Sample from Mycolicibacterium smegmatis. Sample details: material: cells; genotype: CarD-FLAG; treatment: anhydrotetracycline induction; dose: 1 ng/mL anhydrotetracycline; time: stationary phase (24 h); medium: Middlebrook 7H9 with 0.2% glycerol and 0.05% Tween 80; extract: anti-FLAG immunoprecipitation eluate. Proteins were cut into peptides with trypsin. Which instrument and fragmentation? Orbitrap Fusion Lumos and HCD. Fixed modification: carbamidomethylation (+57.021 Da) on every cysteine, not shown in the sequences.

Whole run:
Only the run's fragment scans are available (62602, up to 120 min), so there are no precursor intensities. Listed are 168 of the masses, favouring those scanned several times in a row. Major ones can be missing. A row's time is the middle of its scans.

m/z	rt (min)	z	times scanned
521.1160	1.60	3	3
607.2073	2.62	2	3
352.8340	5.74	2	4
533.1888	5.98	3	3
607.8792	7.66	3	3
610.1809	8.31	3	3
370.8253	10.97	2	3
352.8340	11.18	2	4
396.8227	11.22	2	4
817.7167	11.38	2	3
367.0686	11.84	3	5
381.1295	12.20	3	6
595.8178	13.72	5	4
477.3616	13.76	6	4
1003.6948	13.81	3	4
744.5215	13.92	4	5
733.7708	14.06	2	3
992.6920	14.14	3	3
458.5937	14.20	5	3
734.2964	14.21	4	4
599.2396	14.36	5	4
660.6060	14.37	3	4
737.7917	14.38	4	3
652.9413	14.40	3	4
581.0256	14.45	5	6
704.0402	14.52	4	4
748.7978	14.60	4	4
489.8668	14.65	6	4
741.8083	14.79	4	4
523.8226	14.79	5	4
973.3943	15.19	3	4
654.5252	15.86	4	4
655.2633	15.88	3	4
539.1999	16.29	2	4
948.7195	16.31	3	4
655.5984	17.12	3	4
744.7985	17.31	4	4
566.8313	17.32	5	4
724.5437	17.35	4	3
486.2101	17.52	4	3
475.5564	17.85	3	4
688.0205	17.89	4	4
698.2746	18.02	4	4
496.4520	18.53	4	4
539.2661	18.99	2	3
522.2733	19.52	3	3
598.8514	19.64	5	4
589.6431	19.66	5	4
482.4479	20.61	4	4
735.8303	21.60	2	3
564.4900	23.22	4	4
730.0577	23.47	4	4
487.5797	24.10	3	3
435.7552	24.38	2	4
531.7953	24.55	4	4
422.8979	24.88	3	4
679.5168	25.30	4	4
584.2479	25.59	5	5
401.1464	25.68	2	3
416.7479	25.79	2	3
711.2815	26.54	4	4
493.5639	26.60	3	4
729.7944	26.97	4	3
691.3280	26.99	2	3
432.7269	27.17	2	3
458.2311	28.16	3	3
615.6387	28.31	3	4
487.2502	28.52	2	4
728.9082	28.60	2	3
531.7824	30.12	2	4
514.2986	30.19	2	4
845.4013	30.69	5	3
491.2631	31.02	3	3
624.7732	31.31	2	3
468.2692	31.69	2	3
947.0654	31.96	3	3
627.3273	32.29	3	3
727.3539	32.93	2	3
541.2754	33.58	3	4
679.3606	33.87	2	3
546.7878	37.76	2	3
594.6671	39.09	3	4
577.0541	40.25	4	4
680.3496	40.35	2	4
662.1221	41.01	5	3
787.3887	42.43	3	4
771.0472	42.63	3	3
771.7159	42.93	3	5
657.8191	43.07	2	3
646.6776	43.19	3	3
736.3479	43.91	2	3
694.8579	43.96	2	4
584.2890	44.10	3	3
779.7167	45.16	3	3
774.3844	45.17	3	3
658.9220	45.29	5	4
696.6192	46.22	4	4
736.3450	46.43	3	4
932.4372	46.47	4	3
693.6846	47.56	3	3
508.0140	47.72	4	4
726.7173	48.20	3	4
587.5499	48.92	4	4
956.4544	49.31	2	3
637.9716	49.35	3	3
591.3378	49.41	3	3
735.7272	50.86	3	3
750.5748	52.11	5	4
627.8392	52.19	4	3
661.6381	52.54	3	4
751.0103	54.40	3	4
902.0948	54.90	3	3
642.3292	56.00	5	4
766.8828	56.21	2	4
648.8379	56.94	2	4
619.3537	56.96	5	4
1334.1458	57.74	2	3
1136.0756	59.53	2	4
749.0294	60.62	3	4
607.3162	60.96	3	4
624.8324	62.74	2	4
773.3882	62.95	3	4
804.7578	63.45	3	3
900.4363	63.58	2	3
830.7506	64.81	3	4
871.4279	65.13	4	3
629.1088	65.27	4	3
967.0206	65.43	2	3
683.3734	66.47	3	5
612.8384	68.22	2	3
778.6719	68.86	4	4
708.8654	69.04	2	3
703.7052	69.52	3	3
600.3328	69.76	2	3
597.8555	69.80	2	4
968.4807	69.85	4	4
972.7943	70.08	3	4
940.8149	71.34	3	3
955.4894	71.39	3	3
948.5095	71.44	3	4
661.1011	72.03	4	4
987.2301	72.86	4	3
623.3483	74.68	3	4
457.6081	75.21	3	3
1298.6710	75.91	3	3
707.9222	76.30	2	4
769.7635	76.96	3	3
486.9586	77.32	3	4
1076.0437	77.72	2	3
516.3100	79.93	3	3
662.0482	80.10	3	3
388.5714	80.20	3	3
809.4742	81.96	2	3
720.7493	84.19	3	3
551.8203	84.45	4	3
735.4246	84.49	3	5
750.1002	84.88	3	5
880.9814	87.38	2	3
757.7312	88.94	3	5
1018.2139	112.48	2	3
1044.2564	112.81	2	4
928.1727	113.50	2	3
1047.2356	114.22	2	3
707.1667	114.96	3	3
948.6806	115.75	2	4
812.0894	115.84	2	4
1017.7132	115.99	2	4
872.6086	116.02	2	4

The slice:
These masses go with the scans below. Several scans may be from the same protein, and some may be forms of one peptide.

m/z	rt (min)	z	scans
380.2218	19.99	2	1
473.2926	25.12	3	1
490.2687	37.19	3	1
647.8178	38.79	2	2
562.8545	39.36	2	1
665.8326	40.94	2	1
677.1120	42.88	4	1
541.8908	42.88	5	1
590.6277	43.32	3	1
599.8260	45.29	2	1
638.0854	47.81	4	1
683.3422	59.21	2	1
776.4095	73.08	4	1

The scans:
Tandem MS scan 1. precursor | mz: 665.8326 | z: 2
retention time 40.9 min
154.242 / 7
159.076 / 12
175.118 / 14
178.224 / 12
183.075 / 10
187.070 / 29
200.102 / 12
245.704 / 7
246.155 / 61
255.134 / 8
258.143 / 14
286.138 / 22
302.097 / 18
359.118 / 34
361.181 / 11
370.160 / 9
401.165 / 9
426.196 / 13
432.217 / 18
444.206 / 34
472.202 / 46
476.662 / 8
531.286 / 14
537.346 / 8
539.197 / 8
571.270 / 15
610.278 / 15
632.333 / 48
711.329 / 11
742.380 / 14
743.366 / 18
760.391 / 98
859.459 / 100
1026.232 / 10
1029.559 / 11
Matched peaks: 175.118 [y1], 246.155 [y2], 361.181 [y3], 432.217 [y4], 531.286 [y5], 632.333 [y6], 760.391 [y7], 859.459 [y8], 1029.559 [y10], 187.070 [b2], 302.097 [b3], 359.118 [b4], 472.202 [b5], 571.270 [b6], 742.380 [y7-H2O], 743.366 [y7-NH3], 159.076 [a2], 444.206 [a5], 286.138 [internal DGL]
Sequence: DADGLVQTVADAR
ID confidence: high, 99%
Protein: Short chain dehydrogenase (MSMEG_1011, A0QR74)

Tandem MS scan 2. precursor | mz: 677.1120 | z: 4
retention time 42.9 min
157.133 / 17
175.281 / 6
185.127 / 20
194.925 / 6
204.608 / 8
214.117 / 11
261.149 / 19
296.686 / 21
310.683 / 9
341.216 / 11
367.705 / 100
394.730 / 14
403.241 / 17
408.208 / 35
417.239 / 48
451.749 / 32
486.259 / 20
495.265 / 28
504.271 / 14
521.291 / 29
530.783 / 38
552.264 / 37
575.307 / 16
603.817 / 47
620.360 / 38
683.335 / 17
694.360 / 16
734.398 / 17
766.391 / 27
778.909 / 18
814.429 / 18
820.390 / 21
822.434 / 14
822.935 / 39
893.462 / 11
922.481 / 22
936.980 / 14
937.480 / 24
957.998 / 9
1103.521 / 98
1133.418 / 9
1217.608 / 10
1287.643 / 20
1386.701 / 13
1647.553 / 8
Matched peaks: 683.335 [y7], 820.390 [y8], 1103.521 [y10], 552.264 [y10++], 1287.643 [y12], 1386.701 [y13], 778.909 [y15++], 814.429 [y16++], 893.462 [y18++], 936.980 [y19++], 408.208 [b4], 204.608 [b4++], 521.291 [b5], 261.149 [b5++], 620.360 [b6], 310.683 [b6++], 734.398 [b7], 367.705 [b7++], 417.239 [b8++], 504.271 [b10++], 575.307 [b12++], 603.817 [b13++], 451.749 [b9-H2O++], 495.265 [b10-H2O++], 530.783 [b11-H2O++], 157.133 [internal AL-CO], 185.127 [internal AL], 214.117 [internal VN], 341.216 [internal AGLV], 937.480 [y19++ M+1]
Sequence: RGGHLVNVSSAAGLVALPWHGAYSASK
ID confidence: high, 99%
Protein: Short chain dehydrogenase (MSMEG_1011, A0QR74)

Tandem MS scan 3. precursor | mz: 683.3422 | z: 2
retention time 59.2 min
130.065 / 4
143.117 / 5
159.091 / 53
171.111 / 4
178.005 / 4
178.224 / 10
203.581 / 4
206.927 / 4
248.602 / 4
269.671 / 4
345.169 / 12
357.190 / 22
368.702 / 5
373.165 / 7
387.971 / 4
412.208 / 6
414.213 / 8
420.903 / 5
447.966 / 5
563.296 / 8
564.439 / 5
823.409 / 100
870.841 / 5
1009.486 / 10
Matched peaks: 563.296 [y5], 823.409 [y7], 412.208 [y7++], 1009.486 [y8], 171.111 [b2], 357.190 [b3], 143.117 [a2], 345.169 [internal WW-CO], 373.165 [internal WW], 159.091 [W immonium]
Sequence: VAWWPYSVAMR
ID confidence: fairly high, 90%
Protein: Short chain dehydrogenase (MSMEG_1011, A0QR74)

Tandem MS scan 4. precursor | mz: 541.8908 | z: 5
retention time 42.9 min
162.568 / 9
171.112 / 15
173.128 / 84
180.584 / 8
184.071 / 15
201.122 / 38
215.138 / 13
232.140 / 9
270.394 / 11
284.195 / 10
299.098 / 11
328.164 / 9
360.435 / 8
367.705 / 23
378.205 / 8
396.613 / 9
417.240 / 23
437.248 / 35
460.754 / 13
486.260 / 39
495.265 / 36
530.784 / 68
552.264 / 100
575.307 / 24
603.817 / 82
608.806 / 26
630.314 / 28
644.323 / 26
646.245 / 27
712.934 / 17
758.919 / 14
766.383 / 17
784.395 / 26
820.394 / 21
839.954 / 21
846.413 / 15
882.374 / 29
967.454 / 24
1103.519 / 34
Same neutral mass as scan 2, at another charge and at about the same time. Shared peaks include scan 2's b7++, b8++, b12++, b13++, y8, y10 and y10++.
Matched peaks: 820.394 [y8], 1103.519 [y10], 552.264 [y10++], 608.806 [y11++], 644.323 [y12++], 367.705 [b7++], 417.240 [b8++], 460.754 [b9++], 575.307 [b12++], 603.817 [b13++], 495.265 [b10-H2O++], 530.784 [b11-H2O++], 171.112 [internal GL], 284.195 [internal LVA]
Sequence: RGGHLVNVSSAAGLVALPWHGAYSASK
ID confidence: fairly high, 90%
Protein: Short chain dehydrogenase (MSMEG_1011, A0QR74)

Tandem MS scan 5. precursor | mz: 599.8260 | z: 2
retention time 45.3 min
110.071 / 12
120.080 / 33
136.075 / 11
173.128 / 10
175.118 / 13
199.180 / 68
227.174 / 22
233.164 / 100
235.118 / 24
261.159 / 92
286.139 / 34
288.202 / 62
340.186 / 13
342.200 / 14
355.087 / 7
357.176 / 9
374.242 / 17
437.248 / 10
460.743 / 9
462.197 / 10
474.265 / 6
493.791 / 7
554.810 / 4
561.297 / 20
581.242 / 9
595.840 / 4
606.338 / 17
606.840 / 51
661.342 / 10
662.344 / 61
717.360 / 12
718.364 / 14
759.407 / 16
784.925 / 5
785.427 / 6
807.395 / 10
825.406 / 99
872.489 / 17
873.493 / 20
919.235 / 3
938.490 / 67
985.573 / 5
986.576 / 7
Matched peaks: 175.118 [y1], 288.202 [y2], 474.265 [y4], 561.297 [y5], 662.344 [y6], 825.406 [y7], 938.490 [y8], 261.159 [b2], 374.242 [b3], 807.395 [y7-H2O], 460.743 [y8-H2O++], 233.164 [a2], 120.080 [F immonium], 136.075 [Y immonium]
Sequence: FLIYTSADIR
ID confidence: high, 99%
Protein: Short chain dehydrogenase (MSMEG_1011, A0QR74)
Likely interfering peptide: LIDLGAPEIIVNNEKR (3+, m/z 598.68): 227.174 [b2], 342.200 [b3], 759.407 [y6], 872.489 [y7], 985.573 [y8]

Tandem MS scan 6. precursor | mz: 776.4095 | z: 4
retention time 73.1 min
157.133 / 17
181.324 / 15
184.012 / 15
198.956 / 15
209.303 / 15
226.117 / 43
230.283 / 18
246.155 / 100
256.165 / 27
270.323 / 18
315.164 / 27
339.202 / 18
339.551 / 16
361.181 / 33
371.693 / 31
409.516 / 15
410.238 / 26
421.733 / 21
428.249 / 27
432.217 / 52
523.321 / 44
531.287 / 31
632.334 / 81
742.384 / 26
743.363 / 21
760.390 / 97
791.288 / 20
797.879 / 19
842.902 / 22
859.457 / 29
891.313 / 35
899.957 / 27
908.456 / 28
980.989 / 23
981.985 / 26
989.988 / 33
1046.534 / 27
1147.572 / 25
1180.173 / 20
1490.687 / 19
Against scan 1, the neutral mass is about 1771.96 Da heavier. Shared peaks include that scan's y2, y3, y4, y5, y6, y7 and y8.
Matched peaks: 246.155 [y2], 361.181 [y3], 432.217 [y4], 531.287 [y5], 632.334 [y6], 760.390 [y7], 859.457 [y8], 908.456 [y17++], 989.988 [y18++], 1046.534 [y19++], 428.249 [b5], 742.384 [y7-H2O], 743.363 [y7-NH3], 371.693 [y7-H2O++], 842.902 [y16-H2O++], 899.957 [y17-NH3++], 980.989 [y18-H2O++], 226.117 [b3-H2O], 339.202 [b4-H2O], 410.238 [b5-H2O], 523.321 [b6-H2O], 256.165 [internal ALA]
Sequence: ATALALAAAGAELYLTDRDADGLVQTVADAR
ID confidence: fairly high, 90%
Protein: Short chain dehydrogenase (MSMEG_1011, A0QR74)

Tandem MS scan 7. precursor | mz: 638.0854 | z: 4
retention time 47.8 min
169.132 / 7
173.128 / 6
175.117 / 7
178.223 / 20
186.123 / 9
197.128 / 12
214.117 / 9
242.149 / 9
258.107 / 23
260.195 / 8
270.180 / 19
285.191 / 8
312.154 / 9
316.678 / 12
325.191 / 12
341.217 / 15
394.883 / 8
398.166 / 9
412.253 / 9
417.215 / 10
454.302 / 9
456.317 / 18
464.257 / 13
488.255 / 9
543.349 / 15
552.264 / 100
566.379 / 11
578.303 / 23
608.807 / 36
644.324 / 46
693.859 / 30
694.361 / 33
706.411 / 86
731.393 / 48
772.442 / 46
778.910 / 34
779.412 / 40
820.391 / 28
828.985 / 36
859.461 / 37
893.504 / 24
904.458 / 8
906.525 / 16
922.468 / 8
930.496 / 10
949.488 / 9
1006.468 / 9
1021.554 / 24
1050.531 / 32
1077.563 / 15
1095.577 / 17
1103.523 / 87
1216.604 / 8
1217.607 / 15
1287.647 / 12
Compared with scan 4, the neutral mass is about 156.11 Da lighter. Recurring here: scan 4's y8, y10, y10++, y11++ and y12++.
Matched peaks: 820.391 [y8], 1006.468 [y9], 1103.523 [y10], 552.264 [y10++], 1216.604 [y11], 608.807 [y11++], 1287.647 [y12], 644.324 [y12++], 693.859 [y13++], 778.910 [y15++], 464.257 [b5], 578.303 [b6], 922.468 [b10], 1050.531 [b12], 417.215 [b9-H2O++], 904.458 [b10-H2O], 488.255 [b11-H2O++], 186.123 [internal VN-CO], 214.117 [internal VN], 242.149 [internal AGL], 270.180 [internal GLV], 341.217 [internal AGLV], 694.361 [y13++ M+1], 779.412 [y15++ M+1]
Sequence: GGHLVNVSSAAGLVALPWHGAYSASK
ID confidence: fairly high, 90%
Protein: Short chain dehydrogenase (MSMEG_1011, A0QR74)

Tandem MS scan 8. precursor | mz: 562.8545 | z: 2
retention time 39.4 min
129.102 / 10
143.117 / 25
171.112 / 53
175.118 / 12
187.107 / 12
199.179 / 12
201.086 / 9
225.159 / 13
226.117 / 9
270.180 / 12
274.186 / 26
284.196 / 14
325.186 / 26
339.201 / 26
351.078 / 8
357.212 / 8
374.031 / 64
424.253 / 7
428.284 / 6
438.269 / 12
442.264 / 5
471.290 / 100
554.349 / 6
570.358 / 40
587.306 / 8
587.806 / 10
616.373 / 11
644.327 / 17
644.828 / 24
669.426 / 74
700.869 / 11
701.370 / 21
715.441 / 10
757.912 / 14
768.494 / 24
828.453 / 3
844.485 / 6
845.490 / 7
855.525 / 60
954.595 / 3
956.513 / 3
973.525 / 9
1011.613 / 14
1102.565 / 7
Matched peaks: 471.290 [y5], 570.358 [y6], 669.426 [y7], 768.494 [y8], 855.525 [y9], 954.595 [y10], 1011.613 [y11], 171.112 [b2], 270.180 [b3], 357.212 [b4], 129.102 [y1-H2O], 339.201 [b4-H2O], 438.269 [b5-H2O], 143.117 [a2], 187.107 [internal VS], 226.117 [internal PGA], 325.186 [internal VPGA]
Sequence: IGVSVVVPGAVK
ID confidence: high, 99%
Protein: Short chain dehydrogenase (MSMEG_1011, A0QR74)

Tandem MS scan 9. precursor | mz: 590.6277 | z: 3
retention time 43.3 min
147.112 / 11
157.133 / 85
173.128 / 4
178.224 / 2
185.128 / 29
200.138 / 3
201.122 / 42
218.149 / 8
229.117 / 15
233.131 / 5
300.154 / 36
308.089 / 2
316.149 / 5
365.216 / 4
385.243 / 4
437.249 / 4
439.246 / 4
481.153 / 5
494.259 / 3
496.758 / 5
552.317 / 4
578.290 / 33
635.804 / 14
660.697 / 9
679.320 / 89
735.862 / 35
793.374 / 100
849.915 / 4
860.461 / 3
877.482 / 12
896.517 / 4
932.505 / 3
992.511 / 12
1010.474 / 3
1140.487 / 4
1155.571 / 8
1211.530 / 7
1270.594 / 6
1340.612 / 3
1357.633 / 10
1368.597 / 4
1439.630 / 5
Matched peaks: 147.112 [y1], 218.149 [y2], 365.216 [y3], 494.259 [y4], 877.482 [y7], 439.246 [y7++], 992.511 [y8], 496.758 [y8++], 1155.571 [y9], 578.290 [y9++], 1270.594 [y10], 635.804 [y10++], 1357.633 [y11], 679.320 [y11++], 735.862 [y12++], 793.374 [y13++], 849.915 [y14++], 185.128 [b2], 300.154 [b3], 200.138 [y2-H2O], 201.122 [y2-NH3], 860.461 [y7-NH3], 1340.612 [y11-NH3], 157.133 [a2], 229.117 [internal LD], 316.149 [internal DIS], 481.153 [internal SDYD]
Sequence: ALDISDYDQVREFAK
ID confidence: high, 99%
Protein: Short chain dehydrogenase (MSMEG_1011, A0QR74)

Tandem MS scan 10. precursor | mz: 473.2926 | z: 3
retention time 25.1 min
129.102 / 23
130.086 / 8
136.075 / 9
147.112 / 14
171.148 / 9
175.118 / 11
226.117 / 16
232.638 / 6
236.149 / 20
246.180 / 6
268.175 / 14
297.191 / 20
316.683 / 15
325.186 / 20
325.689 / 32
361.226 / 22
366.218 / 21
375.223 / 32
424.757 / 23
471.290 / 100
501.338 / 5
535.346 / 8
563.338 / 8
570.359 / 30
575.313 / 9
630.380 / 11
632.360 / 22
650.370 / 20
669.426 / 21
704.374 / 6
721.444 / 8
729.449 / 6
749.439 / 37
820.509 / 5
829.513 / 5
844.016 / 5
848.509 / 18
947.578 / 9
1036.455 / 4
Against scan 8, the neutral mass is about 293.16 Da heavier. The peaks in common include that scan's y5, y6 and y7. Shifted by that mass: scan 8's b3 to 563.338 (b5 here), b4 to 650.370 (b6 here).
Matched peaks: 147.112 [y1], 246.180 [y2], 471.290 [y5], 236.149 [y5++], 570.359 [y6], 669.426 [y7], 232.638 [b4++], 563.338 [b5], 650.370 [b6], 325.689 [b6++], 749.439 [b7], 375.223 [b7++], 848.509 [b8], 424.757 [b8++], 947.578 [b9], 129.102 [y1-H2O], 130.086 [y1-NH3], 632.360 [b6-H2O], 316.683 [b6-H2O++], 366.218 [b7-H2O++], 535.346 [a5], 721.444 [a7], 820.509 [a8], 226.117 [internal PGA], 325.186 [internal VPGA]
Sequence: HRIGVSVVVPGAVK
ID confidence: high, 99%
Protein: Short chain dehydrogenase (MSMEG_1011, A0QR74)

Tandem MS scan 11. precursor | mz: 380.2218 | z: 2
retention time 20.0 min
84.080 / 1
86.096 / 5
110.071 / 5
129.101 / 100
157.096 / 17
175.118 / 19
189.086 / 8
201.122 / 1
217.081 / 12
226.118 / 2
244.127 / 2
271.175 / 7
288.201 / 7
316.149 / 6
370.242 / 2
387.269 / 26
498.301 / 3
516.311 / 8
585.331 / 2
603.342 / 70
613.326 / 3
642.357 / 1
Matched peaks: 175.118 [y1], 288.201 [y2], 387.269 [y3], 516.311 [y4], 603.342 [y5], 157.096 [b2], 244.127 [b3], 271.175 [y2-NH3], 370.242 [y3-NH3], 498.301 [y4-H2O], 226.118 [b3-H2O], 129.101 [a2], 189.086 [internal SE-CO], 217.081 [internal SE], 316.149 [internal VSE], 86.096 [L/I immonium]
Sequence: GVSEVLR
ID confidence: high, 98%
Protein: Short chain dehydrogenase (MSMEG_1011, A0QR74)

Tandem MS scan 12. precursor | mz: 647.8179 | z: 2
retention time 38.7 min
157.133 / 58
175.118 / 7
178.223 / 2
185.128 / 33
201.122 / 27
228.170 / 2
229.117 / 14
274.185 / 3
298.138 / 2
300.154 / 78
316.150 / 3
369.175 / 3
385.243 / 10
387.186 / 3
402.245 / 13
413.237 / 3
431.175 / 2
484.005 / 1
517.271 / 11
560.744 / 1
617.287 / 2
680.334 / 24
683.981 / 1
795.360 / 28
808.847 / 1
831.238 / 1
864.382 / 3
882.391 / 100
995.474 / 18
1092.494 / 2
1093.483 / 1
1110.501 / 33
Relative to scan 9, the neutral mass is about 475.24 Da lighter. The peaks in common include that scan's b2 and b3. Shifted by that mass: that scan's y7 to 402.245 (y3 here), y8 to 517.271 (y4 here), y9 to 680.334 (y5 here), y10 to 795.360 (y6 here), y11 to 882.391 (y7 here).
Matched peaks: 175.118 [y1], 274.185 [y2], 402.245 [y3], 517.271 [y4], 680.334 [y5], 795.360 [y6], 882.391 [y7], 995.474 [y8], 1110.501 [y9], 185.128 [b2], 300.154 [b3], 413.237 [b4], 864.382 [y7-H2O], 1092.494 [y9-H2O], 1093.483 [y9-NH3], 157.133 [a2], 385.243 [a4], 201.122 [internal IS], 229.117 [internal LD], 298.138 [internal DIS-H2O], 316.150 [internal DIS], 431.175 [internal DISD]
Sequence: ALDISDYDQVR
ID confidence: high, 99%
Protein: Short chain dehydrogenase (MSMEG_1011, A0QR74)

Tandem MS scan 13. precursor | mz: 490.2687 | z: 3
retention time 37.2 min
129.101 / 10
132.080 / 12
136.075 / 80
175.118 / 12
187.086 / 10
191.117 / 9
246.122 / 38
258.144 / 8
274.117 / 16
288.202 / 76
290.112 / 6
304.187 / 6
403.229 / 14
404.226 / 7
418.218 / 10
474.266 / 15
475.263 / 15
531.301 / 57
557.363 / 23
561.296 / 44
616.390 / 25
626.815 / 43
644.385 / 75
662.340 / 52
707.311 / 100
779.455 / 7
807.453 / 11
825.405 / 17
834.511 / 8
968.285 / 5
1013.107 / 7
Relative to scan 5, this peptide measures about 270.15 Da heavier. Recurring here: scan 5's y1, y2, y4, y5, y6 and y7. Shifted by that mass: that scan's b2 to 531.301 (b4 here), b3 to 644.385 (b5 here).
Matched peaks: 175.118 [y1], 288.202 [y2], 403.229 [y3], 474.266 [y4], 561.296 [y5], 662.340 [y6], 825.405 [y7], 418.218 [b3], 531.301 [b4], 644.385 [b5], 807.453 [b6], 404.226 [b6++], 616.390 [a5], 779.455 [a6], 136.075 [Y immonium]
Sequence: NRFLIYTSADIR
ID confidence: high, 99%
Protein: Short chain dehydrogenase (MSMEG_1011, A0QR74)

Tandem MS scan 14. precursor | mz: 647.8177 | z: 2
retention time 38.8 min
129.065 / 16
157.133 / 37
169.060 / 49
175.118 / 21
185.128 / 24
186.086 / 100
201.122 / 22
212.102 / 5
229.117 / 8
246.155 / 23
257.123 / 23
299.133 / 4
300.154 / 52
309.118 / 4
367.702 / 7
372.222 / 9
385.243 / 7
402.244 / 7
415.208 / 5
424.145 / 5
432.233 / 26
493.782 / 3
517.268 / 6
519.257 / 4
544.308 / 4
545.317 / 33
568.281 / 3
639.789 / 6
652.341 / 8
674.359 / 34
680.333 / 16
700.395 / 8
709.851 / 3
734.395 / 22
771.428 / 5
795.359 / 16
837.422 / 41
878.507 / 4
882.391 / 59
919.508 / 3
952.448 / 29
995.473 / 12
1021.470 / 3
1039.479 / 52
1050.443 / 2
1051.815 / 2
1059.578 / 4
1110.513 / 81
The same precursor as scan 12 and at about the same time. The peaks in common include scan 12's b3, y1, y3, y4, y5, y6, y7 and y8.
Matched peaks: 175.118 [y1], 402.244 [y3], 517.268 [y4], 680.333 [y5], 795.359 [y6], 882.391 [y7], 995.473 [y8], 185.128 [b2], 300.154 [b3], 157.133 [a2]
Sequence: ALDISDYDQVR
ID confidence: high, 99%
Protein: Short chain dehydrogenase (MSMEG_1011, A0QR74)

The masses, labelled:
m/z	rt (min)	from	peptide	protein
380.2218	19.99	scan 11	GVSEVLR	Short chain dehydrogenase (A0QR74)
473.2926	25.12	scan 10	HRIGVSVVVPGAVK	Short chain dehydrogenase (A0QR74)
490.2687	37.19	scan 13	NRFLIYTSADIR	Short chain dehydrogenase (A0QR74)
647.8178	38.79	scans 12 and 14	ALDISDYDQVR	Short chain dehydrogenase (A0QR74)
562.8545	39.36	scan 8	IGVSVVVPGAVK	Short chain dehydrogenase (A0QR74)
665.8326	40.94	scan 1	DADGLVQTVADAR	Short chain dehydrogenase (A0QR74)
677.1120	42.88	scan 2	RGGHLVNVSSAAGLVALPWHGAYSASK	Short chain dehydrogenase (A0QR74)
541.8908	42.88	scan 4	RGGHLVNVSSAAGLVALPWHGAYSASK	Short chain dehydrogenase (A0QR74)
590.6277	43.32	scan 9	ALDISDYDQVREFAK	Short chain dehydrogenase (A0QR74)
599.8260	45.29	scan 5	FLIYTSADIR	Short chain dehydrogenase (A0QR74)
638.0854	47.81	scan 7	GGHLVNVSSAAGLVALPWHGAYSASK	Short chain dehydrogenase (A0QR74)
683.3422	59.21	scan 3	VAWWPYSVAMR	Short chain dehydrogenase (A0QR74)
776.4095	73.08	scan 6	ATALALAAAGAELYLTDRDADGLVQTVADAR	Short chain dehydrogenase (A0QR74)

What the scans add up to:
- Scans 1, 2, 3, 4, 5, 6, 7, 8, 9, 10, 11, 12, 13 and 14: 12 peptides of Short chain dehydrogenase (MSMEG_1011, A0QR74). These scans cover residues 24-54, 65-79, 138-164, 169-175, 181-194, 241-252 and 260-270 of its 287 residues.